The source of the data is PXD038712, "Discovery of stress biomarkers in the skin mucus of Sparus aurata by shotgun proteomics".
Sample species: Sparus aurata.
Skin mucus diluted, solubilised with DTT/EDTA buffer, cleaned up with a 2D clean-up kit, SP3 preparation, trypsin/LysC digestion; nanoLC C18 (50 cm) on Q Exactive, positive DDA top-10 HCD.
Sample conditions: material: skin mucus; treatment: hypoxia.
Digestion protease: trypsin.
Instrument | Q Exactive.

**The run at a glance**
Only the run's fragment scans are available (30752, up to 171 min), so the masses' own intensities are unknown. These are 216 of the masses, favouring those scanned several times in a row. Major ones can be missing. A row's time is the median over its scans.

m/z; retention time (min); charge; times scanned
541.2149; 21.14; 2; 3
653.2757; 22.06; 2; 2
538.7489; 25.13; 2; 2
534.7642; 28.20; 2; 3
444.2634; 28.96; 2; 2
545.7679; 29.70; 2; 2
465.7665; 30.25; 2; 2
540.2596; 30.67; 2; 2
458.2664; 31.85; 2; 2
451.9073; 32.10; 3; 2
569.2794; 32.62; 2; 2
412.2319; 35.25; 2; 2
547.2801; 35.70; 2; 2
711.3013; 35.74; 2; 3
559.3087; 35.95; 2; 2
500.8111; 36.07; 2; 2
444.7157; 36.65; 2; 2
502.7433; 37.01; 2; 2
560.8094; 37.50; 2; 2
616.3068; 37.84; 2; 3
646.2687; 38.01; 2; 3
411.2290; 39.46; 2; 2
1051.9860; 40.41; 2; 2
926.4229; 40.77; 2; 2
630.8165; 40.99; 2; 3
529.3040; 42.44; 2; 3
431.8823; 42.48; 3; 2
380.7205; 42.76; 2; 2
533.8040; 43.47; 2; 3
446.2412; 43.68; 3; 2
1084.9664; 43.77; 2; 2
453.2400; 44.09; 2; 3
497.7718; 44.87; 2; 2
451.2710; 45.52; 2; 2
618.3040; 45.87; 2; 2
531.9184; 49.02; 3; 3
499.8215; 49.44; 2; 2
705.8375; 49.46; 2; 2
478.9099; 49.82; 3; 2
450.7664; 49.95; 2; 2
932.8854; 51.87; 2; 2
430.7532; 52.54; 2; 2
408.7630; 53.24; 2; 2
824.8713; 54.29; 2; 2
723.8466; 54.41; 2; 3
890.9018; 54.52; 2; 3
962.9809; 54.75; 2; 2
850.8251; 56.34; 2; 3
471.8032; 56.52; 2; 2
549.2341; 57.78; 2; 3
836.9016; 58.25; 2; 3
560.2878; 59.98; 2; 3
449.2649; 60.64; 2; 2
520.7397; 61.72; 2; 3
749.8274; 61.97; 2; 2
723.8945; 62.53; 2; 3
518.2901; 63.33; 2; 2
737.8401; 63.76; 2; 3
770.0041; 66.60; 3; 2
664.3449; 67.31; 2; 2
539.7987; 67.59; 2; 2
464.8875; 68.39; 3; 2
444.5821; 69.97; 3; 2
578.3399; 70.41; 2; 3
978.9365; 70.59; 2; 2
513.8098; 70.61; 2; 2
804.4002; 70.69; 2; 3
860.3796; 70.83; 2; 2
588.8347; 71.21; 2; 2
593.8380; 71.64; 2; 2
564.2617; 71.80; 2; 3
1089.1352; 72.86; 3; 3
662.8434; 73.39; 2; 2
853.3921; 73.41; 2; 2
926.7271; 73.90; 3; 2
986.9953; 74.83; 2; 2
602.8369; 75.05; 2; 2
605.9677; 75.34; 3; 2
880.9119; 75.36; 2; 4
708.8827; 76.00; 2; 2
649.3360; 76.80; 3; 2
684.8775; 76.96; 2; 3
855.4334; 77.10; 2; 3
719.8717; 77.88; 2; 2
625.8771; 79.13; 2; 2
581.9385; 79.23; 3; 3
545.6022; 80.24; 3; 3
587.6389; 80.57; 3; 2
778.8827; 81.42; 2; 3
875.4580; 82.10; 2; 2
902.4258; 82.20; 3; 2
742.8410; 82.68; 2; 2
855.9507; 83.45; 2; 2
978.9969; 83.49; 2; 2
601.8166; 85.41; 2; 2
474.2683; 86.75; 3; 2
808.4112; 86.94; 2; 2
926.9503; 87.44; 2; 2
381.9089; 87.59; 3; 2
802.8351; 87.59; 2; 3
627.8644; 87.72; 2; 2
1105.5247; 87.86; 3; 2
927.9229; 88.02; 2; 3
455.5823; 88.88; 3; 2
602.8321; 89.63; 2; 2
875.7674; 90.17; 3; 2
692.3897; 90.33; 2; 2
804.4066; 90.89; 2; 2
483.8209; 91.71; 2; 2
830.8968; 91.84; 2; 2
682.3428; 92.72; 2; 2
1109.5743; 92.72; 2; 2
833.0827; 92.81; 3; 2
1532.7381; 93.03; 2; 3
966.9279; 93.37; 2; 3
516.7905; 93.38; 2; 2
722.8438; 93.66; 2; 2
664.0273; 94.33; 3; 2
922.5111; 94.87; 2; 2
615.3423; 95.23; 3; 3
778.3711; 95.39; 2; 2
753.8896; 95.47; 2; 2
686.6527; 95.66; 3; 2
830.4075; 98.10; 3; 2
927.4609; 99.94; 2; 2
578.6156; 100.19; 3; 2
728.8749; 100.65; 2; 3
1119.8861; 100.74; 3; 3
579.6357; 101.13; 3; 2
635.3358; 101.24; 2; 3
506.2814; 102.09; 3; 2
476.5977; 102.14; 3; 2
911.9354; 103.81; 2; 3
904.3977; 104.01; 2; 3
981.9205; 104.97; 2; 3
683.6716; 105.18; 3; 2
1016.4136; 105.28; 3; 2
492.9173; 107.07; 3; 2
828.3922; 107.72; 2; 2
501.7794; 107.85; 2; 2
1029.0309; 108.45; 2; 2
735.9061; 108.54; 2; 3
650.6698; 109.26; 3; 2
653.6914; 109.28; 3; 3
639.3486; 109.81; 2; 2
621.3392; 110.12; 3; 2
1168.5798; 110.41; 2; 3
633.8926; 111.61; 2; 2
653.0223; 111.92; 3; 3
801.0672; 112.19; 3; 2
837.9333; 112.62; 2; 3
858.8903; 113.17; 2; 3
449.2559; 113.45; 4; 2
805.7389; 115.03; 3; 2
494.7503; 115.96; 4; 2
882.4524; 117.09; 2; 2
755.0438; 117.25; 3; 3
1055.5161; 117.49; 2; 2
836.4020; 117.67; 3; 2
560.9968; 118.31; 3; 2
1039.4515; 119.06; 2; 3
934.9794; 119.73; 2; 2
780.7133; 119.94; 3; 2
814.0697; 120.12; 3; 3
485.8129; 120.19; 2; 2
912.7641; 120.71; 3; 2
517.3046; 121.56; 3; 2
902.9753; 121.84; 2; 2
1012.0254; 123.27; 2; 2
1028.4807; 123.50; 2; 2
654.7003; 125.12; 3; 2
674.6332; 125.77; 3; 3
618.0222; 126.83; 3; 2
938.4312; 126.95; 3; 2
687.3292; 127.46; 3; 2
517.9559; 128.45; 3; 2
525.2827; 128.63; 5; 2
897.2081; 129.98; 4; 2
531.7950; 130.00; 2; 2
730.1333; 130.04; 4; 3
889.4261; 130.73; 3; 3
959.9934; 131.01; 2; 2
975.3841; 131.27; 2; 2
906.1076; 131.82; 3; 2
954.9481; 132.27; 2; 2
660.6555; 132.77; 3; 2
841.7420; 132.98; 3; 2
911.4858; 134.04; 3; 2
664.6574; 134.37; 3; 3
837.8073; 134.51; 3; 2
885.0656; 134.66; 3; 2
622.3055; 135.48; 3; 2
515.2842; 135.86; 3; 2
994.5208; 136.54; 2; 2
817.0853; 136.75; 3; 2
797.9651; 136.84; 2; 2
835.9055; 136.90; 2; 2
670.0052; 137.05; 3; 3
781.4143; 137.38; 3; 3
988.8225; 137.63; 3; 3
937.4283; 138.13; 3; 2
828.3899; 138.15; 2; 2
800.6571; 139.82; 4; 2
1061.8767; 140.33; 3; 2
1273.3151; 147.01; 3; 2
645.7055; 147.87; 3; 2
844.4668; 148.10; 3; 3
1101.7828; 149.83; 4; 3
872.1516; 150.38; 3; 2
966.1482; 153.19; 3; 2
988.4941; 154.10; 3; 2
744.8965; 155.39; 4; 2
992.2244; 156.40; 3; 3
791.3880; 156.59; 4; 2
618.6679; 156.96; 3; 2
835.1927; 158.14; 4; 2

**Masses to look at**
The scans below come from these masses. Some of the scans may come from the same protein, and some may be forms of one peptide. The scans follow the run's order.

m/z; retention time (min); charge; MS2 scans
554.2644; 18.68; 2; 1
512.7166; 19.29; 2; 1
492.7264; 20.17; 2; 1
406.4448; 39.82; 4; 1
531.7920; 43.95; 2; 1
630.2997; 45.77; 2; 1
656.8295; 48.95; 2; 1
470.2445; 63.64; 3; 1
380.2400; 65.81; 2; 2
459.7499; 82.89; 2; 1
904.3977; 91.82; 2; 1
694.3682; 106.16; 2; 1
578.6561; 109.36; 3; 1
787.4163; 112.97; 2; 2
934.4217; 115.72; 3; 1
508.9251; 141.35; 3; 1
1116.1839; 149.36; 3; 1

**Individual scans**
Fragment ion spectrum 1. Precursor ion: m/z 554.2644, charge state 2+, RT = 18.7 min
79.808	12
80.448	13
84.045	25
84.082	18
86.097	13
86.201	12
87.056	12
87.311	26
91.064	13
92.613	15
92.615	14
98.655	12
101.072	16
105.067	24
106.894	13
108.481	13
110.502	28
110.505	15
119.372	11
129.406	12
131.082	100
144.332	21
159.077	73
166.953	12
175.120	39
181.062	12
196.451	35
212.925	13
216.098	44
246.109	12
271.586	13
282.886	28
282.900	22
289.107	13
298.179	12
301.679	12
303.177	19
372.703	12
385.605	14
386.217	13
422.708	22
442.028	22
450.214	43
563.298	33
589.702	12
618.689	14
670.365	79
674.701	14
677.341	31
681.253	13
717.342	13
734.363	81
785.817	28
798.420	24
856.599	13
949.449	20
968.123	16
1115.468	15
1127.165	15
Top hit: SASQGNLM(+15.99)QR (99%)
From: Plakophilin 3a (PKP3, A0A671U3G5)
Peak labels:
79.808	12	unassigned
80.448	13	unassigned
84.045	25	imm(Q-NH3)
84.082	18	unassigned
86.097	13	imm(L/I)
86.201	12	unassigned
87.056	12	imm(N)
87.311	26	unassigned
91.064	13	unassigned
92.613	15	unassigned
92.615	14	unassigned
98.655	12	unassigned
101.072	16	imm(Q)
105.067	24	unassigned
106.894	13	unassigned
108.481	13	unassigned
110.502	28	unassigned
110.505	15	unassigned
119.372	11	unassigned
129.406	12	unassigned
131.082	100	a2
144.332	21	unassigned
159.077	73	b2
166.953	12	unassigned
175.120	39	y1
181.062	12	unassigned
196.451	35	unassigned
212.925	13	unassigned
216.098	44	unassigned
246.109	12	b3
271.586	13	unassigned
282.886	28	unassigned
282.900	22	unassigned
289.107	13	unassigned
298.179	12	unassigned
301.679	12	unassigned
303.177	19	y2
372.703	12	unassigned
385.605	14	unassigned
386.217	13	y3-CH4SO
422.708	22	unassigned
442.028	22	unassigned
450.214	43	y3
563.298	33	y4
589.702	12	unassigned
618.689	14	unassigned
670.365	79	y6-CH4SO
674.701	14	unassigned
677.341	31	y5
681.253	13	unassigned
717.342	13	y6-NH3
734.363	81	y6
785.817	28	unassigned
798.420	24	y7-CH4SO
856.599	13	unassigned
949.449	20	y8
968.123	16	unassigned
1115.468	15	unassigned
1127.165	15	unassigned

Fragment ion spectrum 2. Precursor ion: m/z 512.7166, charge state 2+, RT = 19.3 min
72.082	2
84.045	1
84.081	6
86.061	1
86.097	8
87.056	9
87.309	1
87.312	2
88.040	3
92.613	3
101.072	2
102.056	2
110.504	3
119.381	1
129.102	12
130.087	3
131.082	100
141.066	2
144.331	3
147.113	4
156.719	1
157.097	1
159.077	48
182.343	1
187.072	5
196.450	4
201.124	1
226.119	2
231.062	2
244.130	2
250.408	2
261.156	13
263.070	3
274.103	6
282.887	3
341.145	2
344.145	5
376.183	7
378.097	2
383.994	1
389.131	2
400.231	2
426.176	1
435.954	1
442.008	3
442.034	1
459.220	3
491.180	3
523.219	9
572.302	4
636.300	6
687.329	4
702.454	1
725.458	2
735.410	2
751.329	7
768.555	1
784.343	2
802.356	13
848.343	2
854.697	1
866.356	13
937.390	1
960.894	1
Top hit: SADDLM(+15.99)DNK (99%)
From: a variant or close relative of Nuclear GTPase SLIP-GC-like (LOC115575308, A0A671Y207)
Peak labels:
72.082	2	unassigned
84.045	1	unassigned
84.081	6	imm(K-NH3)
86.061	1	unassigned
86.097	8	imm(L/I)
87.056	9	imm(N)
87.309	1	unassigned
87.312	2	unassigned
88.040	3	imm(D)
92.613	3	unassigned
101.072	2	unassigned
102.056	2	unassigned
110.504	3	unassigned
119.381	1	unassigned
129.102	12	y1-H2O
130.087	3	y1-NH3
131.082	100	a2
141.066	2	b2-H2O
144.331	3	unassigned
147.113	4	y1
156.719	1	unassigned
157.097	1	unassigned
159.077	48	b2
182.343	1	unassigned
187.072	5	internal AD
196.450	4	unassigned
201.124	1	unassigned
226.119	2	unassigned
231.062	2	internal DD
244.130	2	y2-NH3
250.408	2	unassigned
261.156	13	y2
263.070	3	internal M(+15.99)D
274.103	6	b3
282.887	3	unassigned
341.145	2	unassigned
344.145	5	internal DDL
376.183	7	y3
378.097	2	unassigned
383.994	1	unassigned
389.131	2	b4
400.231	2	unassigned
426.176	1	unassigned
435.954	1	unassigned
442.008	3	unassigned
442.034	1	unassigned
459.220	3	y4-CH4SO
491.180	3	internal DDLM(+15.99)
523.219	9	y4
572.302	4	y5-CH4SO
636.300	6	y5
687.329	4	y6-CH4SO
702.454	1	unassigned
725.458	2	unassigned
735.410	2	unassigned
751.329	7	y6
768.555	1	unassigned
784.343	2	unassigned
802.356	13	y7-CH4SO
848.343	2	y7-H2O
854.697	1	unassigned
866.356	13	y7
937.390	1	y8
960.894	1	unassigned

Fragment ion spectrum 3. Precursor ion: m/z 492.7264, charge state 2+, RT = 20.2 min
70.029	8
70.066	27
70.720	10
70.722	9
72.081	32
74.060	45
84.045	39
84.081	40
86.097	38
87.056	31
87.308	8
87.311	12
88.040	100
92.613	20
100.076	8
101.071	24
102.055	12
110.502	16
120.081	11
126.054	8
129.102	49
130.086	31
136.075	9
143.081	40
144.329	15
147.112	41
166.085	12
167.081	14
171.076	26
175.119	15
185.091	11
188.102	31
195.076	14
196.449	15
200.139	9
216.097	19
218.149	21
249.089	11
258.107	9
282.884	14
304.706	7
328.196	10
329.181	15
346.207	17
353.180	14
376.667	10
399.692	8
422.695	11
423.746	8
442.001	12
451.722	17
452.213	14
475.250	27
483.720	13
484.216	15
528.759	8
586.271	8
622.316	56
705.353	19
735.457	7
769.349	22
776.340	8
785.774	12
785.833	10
Top hit: NTM(+15.99)FEQAK (99%)
From: a variant or close relative of Nuclear GTPase SLIP-GC-like (LOC115575308, A0A671Y207)
Peak labels:
70.029	8	unassigned
70.066	27	unassigned
70.720	10	unassigned
70.722	9	unassigned
72.081	32	unassigned
74.060	45	imm(T)
84.045	39	imm(E-H2O)
84.081	40	imm(K-NH3)
86.097	38	unassigned
87.056	31	a1
87.308	8	unassigned
87.311	12	unassigned
88.040	100	unassigned
92.613	20	unassigned
100.076	8	unassigned
101.071	24	imm(Q)
102.055	12	imm(E)
110.502	16	unassigned
120.081	11	imm(F)
126.054	8	unassigned
129.102	49	y1-H2O
130.086	31	y1-NH3
136.075	9	unassigned
143.081	40	unassigned
144.329	15	unassigned
147.112	41	y1
166.085	12	unassigned
167.081	14	unassigned
171.076	26	unassigned
175.119	15	unassigned
185.091	11	unassigned
188.102	31	a2
195.076	14	unassigned
196.449	15	unassigned
200.139	9	y2-H2O
216.097	19	b2
218.149	21	y2
249.089	11	unassigned
258.107	9	unassigned
282.884	14	unassigned
304.706	7	unassigned
328.196	10	y3-H2O
329.181	15	y3-NH3
346.207	17	y3
353.180	14	unassigned
376.667	10	y6-NH3²⁺
399.692	8	unassigned
422.695	11	unassigned
423.746	8	unassigned
442.001	12	unassigned
451.722	17	unassigned
452.213	14	unassigned
475.250	27	y4
483.720	13	precursor-H2O²⁺
484.216	15	precursor-NH3²⁺
528.759	8	unassigned
586.271	8	unassigned
622.316	56	y5
705.353	19	y6-CH4SO
735.457	7	unassigned
769.349	22	y6
776.340	8	unassigned
785.774	12	unassigned
785.833	10	unassigned

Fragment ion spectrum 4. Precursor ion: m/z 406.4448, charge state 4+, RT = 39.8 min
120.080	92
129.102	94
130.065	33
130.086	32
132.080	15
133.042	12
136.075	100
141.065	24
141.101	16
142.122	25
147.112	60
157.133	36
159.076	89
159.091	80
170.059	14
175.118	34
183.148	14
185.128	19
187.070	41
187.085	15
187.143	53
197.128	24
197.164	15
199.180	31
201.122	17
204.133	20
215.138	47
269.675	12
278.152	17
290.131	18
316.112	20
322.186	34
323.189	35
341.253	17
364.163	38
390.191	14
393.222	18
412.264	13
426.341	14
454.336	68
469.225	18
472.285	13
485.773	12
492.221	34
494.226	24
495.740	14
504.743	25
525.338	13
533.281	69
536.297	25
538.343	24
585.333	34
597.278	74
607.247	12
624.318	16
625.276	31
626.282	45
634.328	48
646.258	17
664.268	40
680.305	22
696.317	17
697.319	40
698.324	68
Top hit: DAELWASAHDDHKK (99%)
From: Saxitoxin and tetrodotoxin-binding protein 1-like (LOC115577674, A0A671UWA6)
Peak labels:
120.080	92	unassigned
129.102	94	y1-H2O
130.065	33	unassigned
130.086	32	y1-NH3
132.080	15	unassigned
133.042	12	unassigned
136.075	100	unassigned
141.065	24	unassigned
141.101	16	unassigned
142.122	25	unassigned
147.112	60	y1
157.133	36	unassigned
159.076	89	a2
159.091	80	imm(W)
170.059	14	unassigned
175.118	34	unassigned
183.148	14	unassigned
185.128	19	unassigned
187.070	41	b2
187.085	15	unassigned
187.143	53	unassigned
197.128	24	unassigned
197.164	15	unassigned
199.180	31	unassigned
201.122	17	unassigned
204.133	20	unassigned
215.138	47	unassigned
269.675	12	unassigned
278.152	17	unassigned
290.131	18	unassigned
316.112	20	b3
322.186	34	unassigned
323.189	35	unassigned
341.253	17	unassigned
364.163	38	unassigned
390.191	14	y6²⁺
393.222	18	unassigned
412.264	13	y3
426.341	14	unassigned
454.336	68	unassigned
469.225	18	y8²⁺
472.285	13	unassigned
485.773	12	unassigned
492.221	34	unassigned
494.226	24	unassigned
495.740	14	y9-H2O²⁺
504.743	25	y9²⁺
525.338	13	unassigned
533.281	69	unassigned
536.297	25	unassigned
538.343	24	unassigned
585.333	34	unassigned
597.278	74	unassigned
607.247	12	unassigned
624.318	16	unassigned
625.276	31	unassigned
626.282	45	unassigned
634.328	48	unassigned
646.258	17	unassigned
664.268	40	unassigned
680.305	22	unassigned
696.317	17	unassigned
697.319	40	unassigned
698.324	68	unassigned

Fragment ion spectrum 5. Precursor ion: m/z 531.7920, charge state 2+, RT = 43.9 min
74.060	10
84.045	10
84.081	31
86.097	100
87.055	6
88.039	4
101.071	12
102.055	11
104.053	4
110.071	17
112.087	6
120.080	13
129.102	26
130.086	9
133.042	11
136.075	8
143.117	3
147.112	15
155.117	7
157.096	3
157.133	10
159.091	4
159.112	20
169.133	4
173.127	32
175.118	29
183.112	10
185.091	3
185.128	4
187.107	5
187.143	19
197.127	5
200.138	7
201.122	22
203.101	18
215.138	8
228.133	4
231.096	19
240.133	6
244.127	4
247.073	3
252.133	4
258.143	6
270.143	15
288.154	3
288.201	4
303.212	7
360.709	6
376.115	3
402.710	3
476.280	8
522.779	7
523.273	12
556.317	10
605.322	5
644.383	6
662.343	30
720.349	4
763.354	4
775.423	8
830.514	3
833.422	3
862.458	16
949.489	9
Top hit: LSSLGESTLR (99%)
From: SNF2 related chromatin remodeling ATPase 5 (SMARCA1, A0A671UXN3)
Peak labels:
74.060	10	imm(T)
84.045	10	imm(E-H2O)
84.081	31	unassigned
86.097	100	imm(L/I)
87.055	6	unassigned
88.039	4	unassigned
101.071	12	unassigned
102.055	11	imm(E)
104.053	4	unassigned
110.071	17	unassigned
112.087	6	imm(R-NH3)
120.080	13	unassigned
129.102	26	unassigned
130.086	9	unassigned
133.042	11	unassigned
136.075	8	unassigned
143.117	3	unassigned
147.112	15	unassigned
155.117	7	unassigned
157.096	3	unassigned
157.133	10	unassigned
159.091	4	unassigned
159.112	20	unassigned
169.133	4	unassigned
173.127	32	a2
175.118	29	y1
183.112	10	b2-H2O
185.091	3	unassigned
185.128	4	unassigned
187.107	5	unassigned
187.143	19	internal TL-CO
197.127	5	internal TL-H2O
200.138	7	unassigned
201.122	22	b2
203.101	18	unassigned
215.138	8	internal TL
228.133	4	unassigned
231.096	19	unassigned
240.133	6	internal SLG-H2O
244.127	4	unassigned
247.073	3	unassigned
252.133	4	unassigned
258.143	6	internal SLG
270.143	15	b3-H2O
288.154	3	b3
288.201	4	y2
303.212	7	unassigned
360.709	6	unassigned
376.115	3	unassigned
402.710	3	unassigned
476.280	8	y4
522.779	7	precursor-H2O²⁺
523.273	12	precursor-NH3²⁺
556.317	10	unassigned
605.322	5	y5
644.383	6	unassigned
662.343	30	y6
720.349	4	unassigned
763.354	4	unassigned
775.423	8	y7
830.514	3	unassigned
833.422	3	unassigned
862.458	16	y8
949.489	9	y9

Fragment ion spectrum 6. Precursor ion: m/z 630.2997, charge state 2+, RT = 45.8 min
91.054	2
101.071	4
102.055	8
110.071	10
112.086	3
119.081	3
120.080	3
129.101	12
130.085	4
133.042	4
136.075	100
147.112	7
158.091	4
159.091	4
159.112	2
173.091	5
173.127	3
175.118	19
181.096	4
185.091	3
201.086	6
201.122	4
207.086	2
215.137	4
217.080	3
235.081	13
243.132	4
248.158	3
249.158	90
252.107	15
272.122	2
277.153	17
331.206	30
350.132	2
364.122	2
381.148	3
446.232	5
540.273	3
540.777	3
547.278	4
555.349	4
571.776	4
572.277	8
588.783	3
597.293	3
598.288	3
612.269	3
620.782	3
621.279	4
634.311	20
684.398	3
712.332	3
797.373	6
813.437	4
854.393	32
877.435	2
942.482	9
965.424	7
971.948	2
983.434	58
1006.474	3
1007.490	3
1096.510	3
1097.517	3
Top hit: YIEGYSTDGVR (99%)
From: Pre-mRNA-processing factor 39 (PRPF39, A0A671YNW2)
Peak labels:
91.054	2	unassigned
101.071	4	unassigned
102.055	8	imm(E)
110.071	10	unassigned
112.086	3	imm(R-NH3)
119.081	3	unassigned
120.080	3	unassigned
129.101	12	unassigned
130.085	4	unassigned
133.042	4	unassigned
136.075	100	imm(Y)
147.112	7	unassigned
158.091	4	y1-NH3
159.091	4	unassigned
159.112	2	unassigned
173.091	5	unassigned
173.127	3	unassigned
175.118	19	y1
181.096	4	unassigned
185.091	3	unassigned
201.086	6	unassigned
201.122	4	unassigned
207.086	2	unassigned
215.137	4	internal IE-CO
217.080	3	internal TD
235.081	13	unassigned
243.132	4	internal IE
248.158	3	unassigned
249.158	90	a2
252.107	15	unassigned
272.122	2	internal DGV
277.153	17	b2
331.206	30	y3
350.132	2	internal EGY
364.122	2	unassigned
381.148	3	unassigned
446.232	5	y4
540.273	3	unassigned
540.777	3	unassigned
547.278	4	y5
555.349	4	unassigned
571.776	4	unassigned
572.277	8	unassigned
588.783	3	unassigned
597.293	3	unassigned
598.288	3	unassigned
612.269	3	unassigned
620.782	3	unassigned
621.279	4	unassigned
634.311	20	y6
684.398	3	unassigned
712.332	3	unassigned
797.373	6	y7
813.437	4	unassigned
854.393	32	y8
877.435	2	unassigned
942.482	9	unassigned
965.424	7	y9-H2O
971.948	2	unassigned
983.434	58	y9
1006.474	3	unassigned
1007.490	3	unassigned
1096.510	3	y10
1097.517	3	y10 isotope

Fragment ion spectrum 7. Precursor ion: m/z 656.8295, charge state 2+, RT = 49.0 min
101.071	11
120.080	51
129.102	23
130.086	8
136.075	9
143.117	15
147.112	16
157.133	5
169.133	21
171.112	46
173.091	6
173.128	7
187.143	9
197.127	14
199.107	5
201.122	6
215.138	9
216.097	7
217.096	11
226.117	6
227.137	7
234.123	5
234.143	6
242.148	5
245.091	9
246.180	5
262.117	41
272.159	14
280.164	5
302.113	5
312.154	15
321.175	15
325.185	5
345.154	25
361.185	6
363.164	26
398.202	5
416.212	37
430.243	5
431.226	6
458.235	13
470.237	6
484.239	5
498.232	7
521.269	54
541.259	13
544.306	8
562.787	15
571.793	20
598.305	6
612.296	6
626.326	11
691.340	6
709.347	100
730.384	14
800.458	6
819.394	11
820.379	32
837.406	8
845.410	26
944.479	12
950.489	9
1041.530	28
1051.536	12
Top hit: FNTLQPAGYSSK (99%)
From: Plakophilin 3a (PKP3, A0A671U3G5)
Peak labels:
101.071	11	imm(Q)
120.080	51	imm(F)
129.102	23	y1-H2O
130.086	8	y1-NH3
136.075	9	imm(Y)
143.117	15	unassigned
147.112	16	y1
157.133	5	unassigned
169.133	21	unassigned
171.112	46	unassigned
173.091	6	unassigned
173.128	7	unassigned
187.143	9	internal TL-CO
197.127	14	internal TL-H2O
199.107	5	unassigned
201.122	6	unassigned
215.138	9	internal TL
216.097	7	internal NT
217.096	11	unassigned
226.117	6	internal QP
227.137	7	unassigned
234.123	5	a2
234.143	6	y2
242.148	5	internal LQ
245.091	9	b2-NH3
246.180	5	unassigned
262.117	41	b2
272.159	14	unassigned
280.164	5	unassigned
302.113	5	unassigned
312.154	15	unassigned
321.175	15	y3
325.185	5	unassigned
345.154	25	b3-H2O
361.185	6	unassigned
363.164	26	b3
398.202	5	unassigned
416.212	37	unassigned
430.243	5	unassigned
431.226	6	unassigned
458.235	13	b4-H2O
470.237	6	unassigned
484.239	5	y4
498.232	7	unassigned
521.269	54	unassigned
541.259	13	y5
544.306	8	unassigned
562.787	15	unassigned
571.793	20	unassigned
598.305	6	unassigned
612.296	6	y6
626.326	11	unassigned
691.340	6	y7-H2O
709.347	100	y7
730.384	14	unassigned
800.458	6	unassigned
819.394	11	y8-H2O
820.379	32	y8-NH3
837.406	8	y8
845.410	26	unassigned
944.479	12	unassigned
950.489	9	y9
1041.530	28	unassigned
1051.536	12	y10
Likely co-fragmented peptide: VATPVDWKPGDK (2+, m/z 656.85): 171.112 b2; 272.159 b3; 416.212 y4; 544.306 y5; 730.384 y6; 845.410 y7; 944.479 y8; 1041.530 y9

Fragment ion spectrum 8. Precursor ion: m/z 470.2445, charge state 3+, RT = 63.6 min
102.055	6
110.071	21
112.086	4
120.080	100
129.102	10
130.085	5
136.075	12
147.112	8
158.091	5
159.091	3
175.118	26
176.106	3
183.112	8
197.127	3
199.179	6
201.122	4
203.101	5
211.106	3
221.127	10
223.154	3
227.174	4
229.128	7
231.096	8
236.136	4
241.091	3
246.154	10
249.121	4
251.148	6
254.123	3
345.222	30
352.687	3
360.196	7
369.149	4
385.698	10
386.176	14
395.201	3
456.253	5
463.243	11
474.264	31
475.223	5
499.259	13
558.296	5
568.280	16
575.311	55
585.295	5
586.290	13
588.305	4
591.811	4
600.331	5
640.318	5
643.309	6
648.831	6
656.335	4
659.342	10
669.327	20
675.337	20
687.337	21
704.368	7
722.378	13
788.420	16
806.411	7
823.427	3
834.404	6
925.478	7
Top hit: NRDLSTFTEVAR (99%)
From: Plakophilin 3a (PKP3, A0A671U3G5)
Peak labels:
102.055	6	imm(E)
110.071	21	unassigned
112.086	4	imm(R-NH3)
120.080	100	imm(F)
129.102	10	unassigned
130.085	5	unassigned
136.075	12	unassigned
147.112	8	unassigned
158.091	5	y1-NH3
159.091	3	unassigned
175.118	26	y1
176.106	3	unassigned
183.112	8	internal LS-H2O
197.127	3	unassigned
199.179	6	unassigned
201.122	4	internal LS
203.101	5	internal TE-CO
211.106	3	unassigned
221.127	10	internal TF-CO
223.154	3	unassigned
227.174	4	unassigned
229.128	7	y2-NH3
231.096	8	internal TE
236.136	4	unassigned
241.091	3	unassigned
246.154	10	y2
249.121	4	internal TF
251.148	6	unassigned
254.123	3	b2-NH3
345.222	30	y3
352.687	3	y6-H2O²⁺
360.196	7	unassigned
369.149	4	b3-NH3
385.698	10	unassigned
386.176	14	b3
395.201	3	unassigned
456.253	5	y4-H2O
463.243	11	unassigned
474.264	31	y4
475.223	5	unassigned
499.259	13	b4
558.296	5	a5
568.280	16	b5-H2O
575.311	55	y5
585.295	5	unassigned
586.290	13	b5
588.305	4	unassigned
591.811	4	unassigned
600.331	5	unassigned
640.318	5	unassigned
643.309	6	unassigned
648.831	6	unassigned
656.335	4	unassigned
659.342	10	a6
669.327	20	b6-H2O
675.337	20	unassigned
687.337	21	b6
704.368	7	y6-H2O
722.378	13	y6
788.420	16	unassigned
806.411	7	a7
823.427	3	y7
834.404	6	b7
925.478	7	unassigned
Likely co-fragmented peptide: LNGSIHLSIDNAR (3+, m/z 470.59): 360.196 y3; 475.223 y4; 588.305 y5; 675.337 y6; 788.420 y7; 925.478 y8

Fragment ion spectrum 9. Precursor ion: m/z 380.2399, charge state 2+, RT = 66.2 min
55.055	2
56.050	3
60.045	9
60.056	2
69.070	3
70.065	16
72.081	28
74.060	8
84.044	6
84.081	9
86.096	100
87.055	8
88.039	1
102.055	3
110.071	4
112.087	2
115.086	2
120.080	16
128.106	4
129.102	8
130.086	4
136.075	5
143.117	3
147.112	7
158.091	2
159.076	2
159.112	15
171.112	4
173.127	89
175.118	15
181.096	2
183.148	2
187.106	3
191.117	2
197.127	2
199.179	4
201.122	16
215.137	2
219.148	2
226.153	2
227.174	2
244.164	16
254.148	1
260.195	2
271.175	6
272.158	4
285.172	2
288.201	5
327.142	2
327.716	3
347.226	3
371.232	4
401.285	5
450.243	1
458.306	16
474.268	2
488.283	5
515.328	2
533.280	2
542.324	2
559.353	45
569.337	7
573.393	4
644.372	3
Top hit: SLTGLLR (99%)
From: Plakophilin 3a (PKP3, A0A671U3G5)
Peak labels:
55.055	2	unassigned
56.050	3	unassigned
60.045	9	a1
60.056	2	unassigned
69.070	3	unassigned
70.065	16	unassigned
72.081	28	unassigned
74.060	8	imm(T)
84.044	6	unassigned
84.081	9	unassigned
86.096	100	imm(L/I)
87.055	8	unassigned
88.039	1	unassigned
102.055	3	unassigned
110.071	4	unassigned
112.087	2	imm(R-NH3)
115.086	2	unassigned
120.080	16	unassigned
128.106	4	unassigned
129.102	8	unassigned
130.086	4	unassigned
136.075	5	unassigned
143.117	3	internal GL-CO
147.112	7	unassigned
158.091	2	y1-NH3
159.076	2	internal TG
159.112	15	unassigned
171.112	4	internal GL
173.127	89	a2
175.118	15	y1
181.096	2	unassigned
183.148	2	unassigned
187.106	3	unassigned
191.117	2	unassigned
197.127	2	internal LT-H2O
199.179	4	internal LL-CO
201.122	16	b2
215.137	2	internal LT
219.148	2	unassigned
226.153	2	unassigned
227.174	2	internal LL
244.164	16	unassigned
254.148	1	internal LTG-H2O
260.195	2	unassigned
271.175	6	y2-NH3
272.158	4	internal LTG
285.172	2	unassigned
288.201	5	y2
327.142	2	unassigned
327.716	3	y6-H2O²⁺
347.226	3	unassigned
371.232	4	precursor-H2O²⁺
401.285	5	y3
450.243	1	unassigned
458.306	16	y4
474.268	2	unassigned
488.283	5	unassigned
515.328	2	unassigned
533.280	2	unassigned
542.324	2	y5-NH3
559.353	45	y5
569.337	7	unassigned
573.393	4	unassigned
644.372	3	unassigned

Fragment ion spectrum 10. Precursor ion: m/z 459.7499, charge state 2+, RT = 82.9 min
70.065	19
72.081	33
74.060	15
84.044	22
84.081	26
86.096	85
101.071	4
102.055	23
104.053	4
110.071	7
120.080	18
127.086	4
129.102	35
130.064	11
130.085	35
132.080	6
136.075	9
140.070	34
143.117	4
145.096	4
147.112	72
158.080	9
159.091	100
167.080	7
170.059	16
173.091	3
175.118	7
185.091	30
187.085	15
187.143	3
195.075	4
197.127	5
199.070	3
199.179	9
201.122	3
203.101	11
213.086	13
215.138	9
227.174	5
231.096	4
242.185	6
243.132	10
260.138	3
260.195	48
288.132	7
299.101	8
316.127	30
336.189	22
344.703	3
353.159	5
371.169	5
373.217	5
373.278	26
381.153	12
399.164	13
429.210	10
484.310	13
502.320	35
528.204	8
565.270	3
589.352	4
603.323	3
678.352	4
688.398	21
Top hit: ETWEILK (99%)
From: Nuclear GTPase SLIP-GC-like (LOC115575308, A0A671Y207)
Peak labels:
70.065	19	unassigned
72.081	33	unassigned
74.060	15	imm(T)
84.044	22	imm(E-H2O)
84.081	26	imm(K-NH3)
86.096	85	imm(L/I)
101.071	4	unassigned
102.055	23	a1
104.053	4	unassigned
110.071	7	unassigned
120.080	18	unassigned
127.086	4	unassigned
129.102	35	y1-H2O
130.064	11	unassigned
130.085	35	y1-NH3
132.080	6	unassigned
136.075	9	unassigned
140.070	34	unassigned
143.117	4	unassigned
145.096	4	unassigned
147.112	72	y1
158.080	9	unassigned
159.091	100	imm(W)
167.080	7	unassigned
170.059	16	unassigned
173.091	3	unassigned
175.118	7	unassigned
185.091	30	unassigned
187.085	15	unassigned
187.143	3	unassigned
195.075	4	unassigned
197.127	5	unassigned
199.070	3	unassigned
199.179	9	internal IL-CO
201.122	3	unassigned
203.101	11	a2
213.086	13	b2-H2O
215.138	9	internal EI-CO
227.174	5	internal IL
231.096	4	b2
242.185	6	y2-H2O
243.132	10	internal EI
260.138	3	internal TW-CO
260.195	48	y2
288.132	7	internal TW
299.101	8	unassigned
316.127	30	internal WE
336.189	22	y5-NH3²⁺
344.703	3	y5²⁺
353.159	5	unassigned
371.169	5	unassigned
373.217	5	unassigned
373.278	26	y3
381.153	12	unassigned
399.164	13	b3-H2O
429.210	10	internal WEI
484.310	13	y4-H2O
502.320	35	y4
528.204	8	b4-H2O
565.270	3	unassigned
589.352	4	unassigned
603.323	3	unassigned
678.352	4	unassigned
688.398	21	y5

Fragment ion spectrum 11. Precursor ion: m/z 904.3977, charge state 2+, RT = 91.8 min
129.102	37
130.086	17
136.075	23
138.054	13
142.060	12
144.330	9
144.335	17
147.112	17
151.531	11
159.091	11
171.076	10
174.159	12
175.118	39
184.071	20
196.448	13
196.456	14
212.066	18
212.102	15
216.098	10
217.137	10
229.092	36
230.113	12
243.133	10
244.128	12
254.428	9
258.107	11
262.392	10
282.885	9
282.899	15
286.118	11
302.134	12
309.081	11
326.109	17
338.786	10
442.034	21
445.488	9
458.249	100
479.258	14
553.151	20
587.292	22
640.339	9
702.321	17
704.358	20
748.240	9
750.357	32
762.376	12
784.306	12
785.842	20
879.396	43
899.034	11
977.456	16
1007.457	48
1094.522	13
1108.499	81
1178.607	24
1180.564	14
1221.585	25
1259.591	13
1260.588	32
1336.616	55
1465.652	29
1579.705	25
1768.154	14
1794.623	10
Top hit: NNNEDLTQEYEPWR (99%)
From: NF-kappa-B inhibitor alpha (nfkbiaa, A0A671VM44)
Peak labels:
129.102	37	unassigned
130.086	17	unassigned
136.075	23	imm(Y)
138.054	13	unassigned
142.060	12	unassigned
144.330	9	unassigned
144.335	17	unassigned
147.112	17	unassigned
151.531	11	unassigned
159.091	11	imm(W)
171.076	10	unassigned
174.159	12	unassigned
175.118	39	y1
184.071	20	unassigned
196.448	13	unassigned
196.456	14	unassigned
212.066	18	b2-NH3
212.102	15	internal TQ-H2O
216.098	10	unassigned
217.137	10	unassigned
229.092	36	b2
230.113	12	internal TQ
243.133	10	unassigned
244.128	12	unassigned
254.428	9	unassigned
258.107	11	internal QE
262.392	10	unassigned
282.885	9	unassigned
282.899	15	unassigned
286.118	11	unassigned
302.134	12	unassigned
309.081	11	unassigned
326.109	17	b3-NH3
338.786	10	unassigned
442.034	21	unassigned
445.488	9	unassigned
458.249	100	y3
479.258	14	unassigned
553.151	20	unassigned
587.292	22	y4
640.339	9	unassigned
702.321	17	unassigned
704.358	20	unassigned
748.240	9	unassigned
750.357	32	y5
762.376	12	unassigned
784.306	12	b7-NH3
785.842	20	unassigned
879.396	43	y6
899.034	11	unassigned
977.456	16	unassigned
1007.457	48	y7
1094.522	13	unassigned
1108.499	81	y8
1178.607	24	unassigned
1180.564	14	unassigned
1221.585	25	y9
1259.591	13	unassigned
1260.588	32	unassigned
1336.616	55	y10
1465.652	29	y11
1579.705	25	y12
1768.154	14	unassigned
1794.623	10	unassigned

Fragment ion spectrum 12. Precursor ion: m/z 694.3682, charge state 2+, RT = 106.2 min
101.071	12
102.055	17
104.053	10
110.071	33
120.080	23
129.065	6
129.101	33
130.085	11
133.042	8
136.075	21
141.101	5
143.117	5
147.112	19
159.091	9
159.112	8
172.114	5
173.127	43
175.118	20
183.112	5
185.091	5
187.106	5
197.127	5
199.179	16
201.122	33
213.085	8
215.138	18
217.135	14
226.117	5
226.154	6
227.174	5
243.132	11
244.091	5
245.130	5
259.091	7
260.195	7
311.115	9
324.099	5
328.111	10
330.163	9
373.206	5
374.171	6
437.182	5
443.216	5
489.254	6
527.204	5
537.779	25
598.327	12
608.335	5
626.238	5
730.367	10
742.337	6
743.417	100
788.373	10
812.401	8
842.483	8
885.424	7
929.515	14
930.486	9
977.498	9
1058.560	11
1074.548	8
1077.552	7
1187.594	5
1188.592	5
Top hit: SLEESVPGLAMVR (99%)
From: Pre-mRNA-processing factor 39 (PRPF39, A0A671YNW2)
Peak labels:
101.071	12	unassigned
102.055	17	imm(E)
104.053	10	imm(M)
110.071	33	unassigned
120.080	23	unassigned
129.065	6	unassigned
129.101	33	unassigned
130.085	11	unassigned
133.042	8	unassigned
136.075	21	unassigned
141.101	5	unassigned
143.117	5	unassigned
147.112	19	unassigned
159.091	9	unassigned
159.112	8	unassigned
172.114	5	unassigned
173.127	43	a2
175.118	20	y1
183.112	5	b2-H2O
185.091	5	unassigned
187.106	5	unassigned
197.127	5	unassigned
199.179	16	unassigned
201.122	33	b2
213.085	8	unassigned
215.138	18	unassigned
217.135	14	unassigned
226.117	5	unassigned
226.154	6	unassigned
227.174	5	unassigned
243.132	11	unassigned
244.091	5	unassigned
245.130	5	unassigned
259.091	7	unassigned
260.195	7	unassigned
311.115	9	unassigned
324.099	5	unassigned
328.111	10	unassigned
330.163	9	b3
373.206	5	unassigned
374.171	6	unassigned
437.182	5	unassigned
443.216	5	unassigned
489.254	6	unassigned
527.204	5	unassigned
537.779	25	unassigned
598.327	12	unassigned
608.335	5	unassigned
626.238	5	unassigned
730.367	10	unassigned
742.337	6	unassigned
743.417	100	y7
788.373	10	unassigned
812.401	8	unassigned
842.483	8	y8
885.424	7	unassigned
929.515	14	y9
930.486	9	unassigned
977.498	9	unassigned
1058.560	11	y10
1074.548	8	unassigned
1077.552	7	unassigned
1187.594	5	y11
1188.592	5	y11 isotope

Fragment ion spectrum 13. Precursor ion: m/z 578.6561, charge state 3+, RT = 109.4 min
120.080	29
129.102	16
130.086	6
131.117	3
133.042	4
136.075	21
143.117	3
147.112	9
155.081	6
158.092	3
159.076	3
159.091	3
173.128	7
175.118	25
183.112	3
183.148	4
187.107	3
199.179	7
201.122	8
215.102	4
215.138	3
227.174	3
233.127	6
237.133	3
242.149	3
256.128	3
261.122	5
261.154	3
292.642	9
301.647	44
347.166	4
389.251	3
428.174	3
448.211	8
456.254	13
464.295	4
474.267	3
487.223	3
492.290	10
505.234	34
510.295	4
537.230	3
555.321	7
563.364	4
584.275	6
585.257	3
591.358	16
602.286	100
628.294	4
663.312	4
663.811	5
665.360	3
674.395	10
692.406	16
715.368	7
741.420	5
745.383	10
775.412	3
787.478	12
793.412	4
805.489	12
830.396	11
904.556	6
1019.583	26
Top hit: LLQHVTIVDLPGTGDR (90%); else LLQHVTLVDLPGTGDR (5%)
From: Nuclear GTPase SLIP-GC-like (LOC115575308, A0A671Y207)
Peak labels (top candidate):
120.080	29	unassigned
129.102	16	unassigned
130.086	6	unassigned
131.117	3	unassigned
133.042	4	unassigned
136.075	21	unassigned
143.117	3	unassigned
147.112	9	unassigned
155.081	6	internal PG
158.092	3	y1-NH3
159.076	3	internal GT
159.091	3	unassigned
173.128	7	internal VT-CO
175.118	25	y1
183.112	3	internal VT-H2O
183.148	4	unassigned
187.107	3	internal VD-CO
199.179	7	a2
201.122	8	internal VT
215.102	4	internal VD
215.138	3	internal TI
227.174	3	b2
233.127	6	unassigned
237.133	3	internal HV
242.149	3	internal LQ
256.128	3	internal PGT
261.122	5	unassigned
261.154	3	unassigned
292.642	9	y6-H2O²⁺
301.647	44	y6²⁺
347.166	4	y3
389.251	3	unassigned
428.174	3	internal PGTGD
448.211	8	y4
456.254	13	unassigned
464.295	4	a4
474.267	3	unassigned
487.223	3	y5-H2O
492.290	10	b4
505.234	34	y5
510.295	4	b9²⁺
537.230	3	unassigned
555.321	7	unassigned
563.364	4	a5
584.275	6	y6-H2O
585.257	3	y6-NH3
591.358	16	b5
602.286	100	y6
628.294	4	unassigned
663.312	4	unassigned
663.811	5	unassigned
665.360	3	unassigned
674.395	10	b6-H2O
692.406	16	b6
715.368	7	y7
741.420	5	unassigned
745.383	10	y14-H2O²⁺
775.412	3	unassigned
787.478	12	b7-H2O
793.412	4	unassigned
805.489	12	b7
830.396	11	y8
904.556	6	b8
1019.583	26	b9

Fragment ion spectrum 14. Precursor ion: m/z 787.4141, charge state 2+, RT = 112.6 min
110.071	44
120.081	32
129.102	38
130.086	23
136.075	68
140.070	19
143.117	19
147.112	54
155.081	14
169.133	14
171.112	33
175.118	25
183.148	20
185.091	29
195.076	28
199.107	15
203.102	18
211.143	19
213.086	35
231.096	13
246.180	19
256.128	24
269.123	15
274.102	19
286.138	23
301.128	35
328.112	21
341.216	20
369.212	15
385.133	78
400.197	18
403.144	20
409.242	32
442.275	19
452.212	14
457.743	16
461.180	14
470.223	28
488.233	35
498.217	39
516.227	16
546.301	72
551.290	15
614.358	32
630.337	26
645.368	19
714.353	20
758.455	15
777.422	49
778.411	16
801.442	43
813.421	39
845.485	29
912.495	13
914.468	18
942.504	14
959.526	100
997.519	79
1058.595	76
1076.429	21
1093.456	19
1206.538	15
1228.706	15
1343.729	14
Top hit: ETDGLVNSLVHYVK (99%)
From: Plakophilin 3a (PKP3, A0A671U3G5)
Peak labels:
110.071	44	imm(H)
120.081	32	unassigned
129.102	38	y1-H2O
130.086	23	y1-NH3
136.075	68	imm(Y)
140.070	19	unassigned
143.117	19	internal GL-CO
147.112	54	y1
155.081	14	unassigned
169.133	14	unassigned
171.112	33	internal GL
175.118	25	unassigned
183.148	20	unassigned
185.091	29	unassigned
195.076	28	unassigned
199.107	15	unassigned
203.102	18	a2
211.143	19	unassigned
213.086	35	b2-H2O
231.096	13	b2
246.180	19	y2
256.128	24	unassigned
269.123	15	unassigned
274.102	19	internal TDG
286.138	23	internal DGL
301.128	35	internal HY
328.112	21	b3-H2O
341.216	20	unassigned
369.212	15	unassigned
385.133	78	b4-H2O
400.197	18	internal VHY
403.144	20	b4
409.242	32	y3
442.275	19	unassigned
452.212	14	unassigned
457.743	16	unassigned
461.180	14	unassigned
470.223	28	unassigned
488.233	35	a5
498.217	39	b5-H2O
516.227	16	b5
546.301	72	y4
551.290	15	unassigned
614.358	32	unassigned
630.337	26	unassigned
645.368	19	y5
714.353	20	b13²⁺
758.455	15	y6
777.422	49	unassigned
778.411	16	precursor-H2O²⁺
801.442	43	unassigned
813.421	39	unassigned
845.485	29	y7
912.495	13	unassigned
914.468	18	unassigned
942.504	14	y8-NH3
959.526	100	y8
997.519	79	unassigned
1058.595	76	y9
1076.429	21	unassigned
1093.456	19	unassigned
1206.538	15	unassigned
1228.706	15	y11
1343.729	14	y12
Likely co-fragmented peptide: TGPLIQEMWDQEK (2+, m/z 787.88): 256.128 b3; 369.212 b4; 1093.456 y8; 1206.538 y9

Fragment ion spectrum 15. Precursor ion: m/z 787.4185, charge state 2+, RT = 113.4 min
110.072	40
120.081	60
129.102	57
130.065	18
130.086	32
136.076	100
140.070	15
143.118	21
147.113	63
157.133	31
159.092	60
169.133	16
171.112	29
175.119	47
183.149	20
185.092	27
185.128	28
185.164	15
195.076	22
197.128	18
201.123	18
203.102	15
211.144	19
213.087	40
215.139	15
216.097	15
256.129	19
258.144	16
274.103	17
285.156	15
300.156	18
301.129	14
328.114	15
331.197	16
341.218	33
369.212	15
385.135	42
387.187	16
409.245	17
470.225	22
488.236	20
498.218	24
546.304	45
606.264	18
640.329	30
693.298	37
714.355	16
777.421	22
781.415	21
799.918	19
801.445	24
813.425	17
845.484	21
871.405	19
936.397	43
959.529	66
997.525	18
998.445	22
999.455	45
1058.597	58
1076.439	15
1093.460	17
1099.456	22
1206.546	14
The same precursor as scan 14. Shared peaks include scan 14's b13²⁺, y1, y3, y4, y7, y8 and y9.
Top hit: ETDGLVNSLVHYVK (90%)
From: Plakophilin 3a (PKP3, A0A671U3G5)
Peak labels:
110.072	40	imm(H)
120.081	60	unassigned
129.102	57	y1-H2O
130.065	18	unassigned
130.086	32	y1-NH3
136.076	100	imm(Y)
140.070	15	unassigned
143.118	21	unassigned
147.113	63	y1
157.133	31	unassigned
159.092	60	unassigned
169.133	16	unassigned
171.112	29	unassigned
175.119	47	unassigned
183.149	20	unassigned
185.092	27	unassigned
185.128	28	unassigned
185.164	15	unassigned
195.076	22	unassigned
197.128	18	unassigned
201.123	18	unassigned
203.102	15	a2
211.144	19	unassigned
213.087	40	b2-H2O
215.139	15	unassigned
216.097	15	unassigned
256.129	19	unassigned
258.144	16	unassigned
274.103	17	internal TDG
285.156	15	unassigned
300.156	18	unassigned
301.129	14	unassigned
328.114	15	b3-H2O
331.197	16	unassigned
341.218	33	unassigned
369.212	15	unassigned
385.135	42	b4-H2O
387.187	16	internal TDGL
409.245	17	y3
470.225	22	unassigned
488.236	20	unassigned
498.218	24	b5-H2O
546.304	45	y4
606.264	18	unassigned
640.329	30	unassigned
693.298	37	unassigned
714.355	16	b13²⁺
777.421	22	unassigned
781.415	21	unassigned
799.918	19	unassigned
801.445	24	unassigned
813.425	17	unassigned
845.484	21	y7
871.405	19	unassigned
936.397	43	unassigned
959.529	66	y8
997.525	18	unassigned
998.445	22	unassigned
999.455	45	unassigned
1058.597	58	y9
1076.439	15	unassigned
1093.460	17	unassigned
1099.456	22	unassigned
1206.546	14	unassigned
Likely co-fragmented peptide: TGPLIQEMWDQEK (2+, m/z 787.88): 256.129 b3; 369.212 b4; 1093.460 y8; 1206.546 y9

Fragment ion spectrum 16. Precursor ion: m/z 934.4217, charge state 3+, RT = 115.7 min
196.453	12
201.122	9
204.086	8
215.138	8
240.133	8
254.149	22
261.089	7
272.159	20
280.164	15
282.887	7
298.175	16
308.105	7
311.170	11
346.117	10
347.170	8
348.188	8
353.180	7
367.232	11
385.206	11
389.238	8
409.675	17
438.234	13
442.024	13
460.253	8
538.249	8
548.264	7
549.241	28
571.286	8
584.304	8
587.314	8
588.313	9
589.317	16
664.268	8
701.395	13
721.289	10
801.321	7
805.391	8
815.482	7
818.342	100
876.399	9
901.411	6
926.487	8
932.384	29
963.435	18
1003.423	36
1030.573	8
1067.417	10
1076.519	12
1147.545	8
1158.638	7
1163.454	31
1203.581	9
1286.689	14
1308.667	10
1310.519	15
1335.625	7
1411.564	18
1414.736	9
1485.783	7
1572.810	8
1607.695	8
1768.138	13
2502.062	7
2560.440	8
Top hit: GITIGYGTTENSPVTFC(+57.02)ANPGDNMER (90%)
From: Medium-chain acyl-CoA ligase ACSF2, mitochondrial (ACSF2, A0A671YHJ5)
Peak labels:
196.453	12	unassigned
201.122	9	internal VT
204.086	8	unassigned
215.138	8	internal IT
240.133	8	unassigned
254.149	22	b3-H2O
261.089	7	internal ME
272.159	20	b3
280.164	15	internal PVT-H2O
282.887	7	unassigned
298.175	16	internal PVT
308.105	7	internal FC(+57.02)
311.170	11	unassigned
346.117	10	internal C(+57.02)AN
347.170	8	unassigned
348.188	8	unassigned
353.180	7	unassigned
367.232	11	b4-H2O
385.206	11	internal SPVT
389.238	8	unassigned
409.675	17	y7²⁺
438.234	13	unassigned
442.024	13	unassigned
460.253	8	unassigned
538.249	8	unassigned
548.264	7	unassigned
549.241	28	y4
571.286	8	unassigned
584.304	8	unassigned
587.314	8	b6-H2O
588.313	9	unassigned
589.317	16	unassigned
664.268	8	y5
701.395	13	unassigned
721.289	10	y6
801.321	7	y7-NH3
805.391	8	unassigned
815.482	7	unassigned
818.342	100	y7
876.399	9	unassigned
901.411	6	unassigned
926.487	8	unassigned
932.384	29	y8
963.435	18	unassigned
1003.423	36	y9
1030.573	8	unassigned
1067.417	10	unassigned
1076.519	12	unassigned
1147.545	8	unassigned
1158.638	7	unassigned
1163.454	31	y10
1203.581	9	unassigned
1286.689	14	unassigned
1308.667	10	unassigned
1310.519	15	y11
1335.625	7	unassigned
1411.564	18	y12
1414.736	9	unassigned
1485.783	7	unassigned
1572.810	8	unassigned
1607.695	8	y14
1768.138	13	unassigned
2502.062	7	unassigned
2560.440	8	unassigned
Likely co-fragmented peptide: FQALQIPEPVDTQTSAISAQEAESNK (3+, m/z 934.80): 347.170 b3; 348.188 y3; 460.253 b4; 548.264 y5; 588.313 b5; 701.395 b6; 876.399 y8; 963.435 y9; 1076.519 y10; 1335.625 y13

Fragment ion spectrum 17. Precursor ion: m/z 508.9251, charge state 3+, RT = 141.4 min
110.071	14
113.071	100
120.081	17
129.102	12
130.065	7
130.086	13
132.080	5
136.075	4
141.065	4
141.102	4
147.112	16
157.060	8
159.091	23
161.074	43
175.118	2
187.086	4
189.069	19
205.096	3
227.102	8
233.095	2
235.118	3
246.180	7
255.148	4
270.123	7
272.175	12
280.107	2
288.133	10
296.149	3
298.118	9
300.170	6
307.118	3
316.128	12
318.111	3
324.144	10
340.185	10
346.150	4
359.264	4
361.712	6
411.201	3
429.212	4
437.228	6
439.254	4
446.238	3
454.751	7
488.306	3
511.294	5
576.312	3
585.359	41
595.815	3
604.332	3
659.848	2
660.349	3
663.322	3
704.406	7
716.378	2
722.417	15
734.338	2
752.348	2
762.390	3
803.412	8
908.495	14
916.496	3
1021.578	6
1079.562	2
Top hit: GMEWLWHPEIVK (99%)
From: Plakophilin 3a (PKP3, A0A671U3G5)
Peak labels:
110.071	14	imm(H)
113.071	100	unassigned
120.081	17	unassigned
129.102	12	y1-H2O
130.065	7	unassigned
130.086	13	y1-NH3
132.080	5	unassigned
136.075	4	unassigned
141.065	4	unassigned
141.102	4	unassigned
147.112	16	y1
157.060	8	unassigned
159.091	23	imm(W)
161.074	43	a2
175.118	2	unassigned
187.086	4	unassigned
189.069	19	b2
205.096	3	unassigned
227.102	8	internal PE
233.095	2	unassigned
235.118	3	internal HP
246.180	7	y2
255.148	4	unassigned
270.123	7	unassigned
272.175	12	internal WL-CO
280.107	2	unassigned
288.133	10	internal EW-CO
296.149	3	internal WH-CO
298.118	9	internal EW-H2O
300.170	6	internal WL
307.118	3	unassigned
316.128	12	internal EW
318.111	3	b3
324.144	10	internal WH
340.185	10	internal PEI
346.150	4	unassigned
359.264	4	y3
361.712	6	y6²⁺
411.201	3	internal EWL-H2O
429.212	4	internal EWL
437.228	6	internal LWH
439.254	4	internal PEIV
446.238	3	y7-NH3²⁺
454.751	7	y7²⁺
488.306	3	y4
511.294	5	y8²⁺
576.312	3	unassigned
585.359	41	y5
595.815	3	y9-NH3²⁺
604.332	3	y9²⁺
659.848	2	y10-H2O²⁺
660.349	3	y10-H2O²⁺ isotope
663.322	3	unassigned
704.406	7	y6-H2O
716.378	2	unassigned
722.417	15	y6
734.338	2	unassigned
752.348	2	unassigned
762.390	3	unassigned
803.412	8	unassigned
908.495	14	y7
916.496	3	unassigned
1021.578	6	y8
1079.562	2	unassigned
Likely co-fragmented peptide: FGLQYLSSGHFLR (3+, m/z 508.94): 175.118 y1; 205.096 b2; 716.378 y6; 803.412 y7; 916.496 y8; 1079.562 y9

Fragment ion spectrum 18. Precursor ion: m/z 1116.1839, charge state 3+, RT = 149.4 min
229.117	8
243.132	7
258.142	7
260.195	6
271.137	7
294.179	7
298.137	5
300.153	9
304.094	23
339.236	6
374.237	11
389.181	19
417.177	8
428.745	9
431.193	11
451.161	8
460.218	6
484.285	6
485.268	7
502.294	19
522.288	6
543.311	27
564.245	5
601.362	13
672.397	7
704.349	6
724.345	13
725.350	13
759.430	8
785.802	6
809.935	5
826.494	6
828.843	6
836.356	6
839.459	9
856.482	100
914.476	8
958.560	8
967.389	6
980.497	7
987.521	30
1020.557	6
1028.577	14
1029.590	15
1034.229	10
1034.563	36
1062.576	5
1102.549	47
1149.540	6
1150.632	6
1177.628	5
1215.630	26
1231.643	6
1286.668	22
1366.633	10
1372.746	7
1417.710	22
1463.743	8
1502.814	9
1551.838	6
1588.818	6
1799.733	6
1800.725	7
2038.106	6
Top hit: GMDIFSGQMEGSM(+15.99)GNLSGIMALDMPSAVQNLK as its M+1 isotope (80%); else GMDIFSGQM(+15.99)EGSMGNLSGIMALDMPSAVQNLK as its M+1 isotope (10%)
From: Plakophilin 3a (PKP3, A0A671U3G5)
Peak labels (top candidate):
229.117	8	internal DI
243.132	7	unassigned
258.142	7	internal LSG
260.195	6	y2
271.137	7	unassigned
294.179	7	unassigned
298.137	5	unassigned
300.153	9	internal ALD
304.094	23	b3
339.236	6	unassigned
374.237	11	y3
389.181	19	a4
417.177	8	b4
428.745	9	y8²⁺
431.193	11	internal MALD
451.161	8	unassigned
460.218	6	unassigned
484.285	6	y4-H2O
485.268	7	y4-NH3
502.294	19	y4
522.288	6	unassigned
543.311	27	unassigned
564.245	5	b5
601.362	13	y5
672.397	7	y6
704.349	6	unassigned
724.345	13	unassigned
725.350	13	unassigned
759.430	8	y7
785.802	6	unassigned
809.935	5	unassigned
826.494	6	unassigned
828.843	6	unassigned
836.356	6	b8
839.459	9	y8-NH3
856.482	100	y8
914.476	8	unassigned
958.560	8	unassigned
967.389	6	b9
980.497	7	unassigned
987.521	30	y9
1020.557	6	unassigned
1028.577	14	unassigned
1029.590	15	unassigned
1034.229	10	unassigned
1034.563	36	unassigned
1062.576	5	unassigned
1102.549	47	y10
1149.540	6	unassigned
1150.632	6	unassigned
1177.628	5	unassigned
1215.630	26	y11
1231.643	6	unassigned
1286.668	22	y12
1366.633	10	unassigned
1372.746	7	unassigned
1417.710	22	y13
1463.743	8	unassigned
1502.814	9	unassigned
1551.838	6	unassigned
1588.818	6	unassigned
1799.733	6	unassigned
1800.725	7	unassigned
2038.106	6	unassigned

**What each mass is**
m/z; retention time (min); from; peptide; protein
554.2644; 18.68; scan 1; SASQGNLM(+15.99)QR; PKP3
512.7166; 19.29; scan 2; SADDLM(+15.99)DNK; a variant or close relative of Nuclear GTPase SLIP-GC-like (A0A671Y207)
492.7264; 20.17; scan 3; NTM(+15.99)FEQAK; a variant or close relative of Nuclear GTPase SLIP-GC-like (A0A671Y207)
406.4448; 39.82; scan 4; DAELWASAHDDHKK; Saxitoxin and tetrodotoxin-binding protein 1-like (A0A671UWA6)
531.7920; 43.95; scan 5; LSSLGESTLR; SMARCA1
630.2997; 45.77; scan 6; YIEGYSTDGVR; PRPF39
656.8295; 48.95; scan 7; FNTLQPAGYSSK; PKP3
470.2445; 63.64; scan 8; NRDLSTFTEVAR; PKP3
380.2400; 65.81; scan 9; SLTGLLR; PKP3
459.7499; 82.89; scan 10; ETWEILK; Nuclear GTPase SLIP-GC-like (A0A671Y207)
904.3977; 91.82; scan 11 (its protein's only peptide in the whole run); NNNEDLTQEYEPWR; nfkbiaa (rests on one peptide)
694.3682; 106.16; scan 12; SLEESVPGLAMVR; PRPF39
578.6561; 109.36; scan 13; LLQHVTIVDLPGTGDR; Nuclear GTPase SLIP-GC-like (A0A671Y207)
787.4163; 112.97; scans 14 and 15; ETDGLVNSLVHYVK; PKP3
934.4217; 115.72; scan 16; GITIGYGTTENSPVTFC(+57.02)ANPGDNMER; ACSF2
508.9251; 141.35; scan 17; GMEWLWHPEIVK; PKP3
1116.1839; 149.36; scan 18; GMDIFSGQMEGSM(+15.99)GNLSGIMALDMPSAVQNLK as its M+1 isotope (site uncertain); PKP3

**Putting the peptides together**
- Scans 1, 7, 8, 9, 14, 15, 17 and 18: 7 peptides of Plakophilin 3a (PKP3, A0A671U3G5). These scans cover residues 84-95, 321-330, 349-380, 550-563, 632-643, 647-658 and 723-729 of its 849 residues.
- Scans 2, 3, 10 and 13: 4 peptides of Nuclear GTPase SLIP-GC-like (LOC115575308, A0A671Y207) or of its close relatives.
- Scans 6 and 12: 2 peptides of Pre-mRNA-processing factor 39 (PRPF39, A0A671YNW2). These scans cover residues 510-520 and 560-572 of its 795 residues.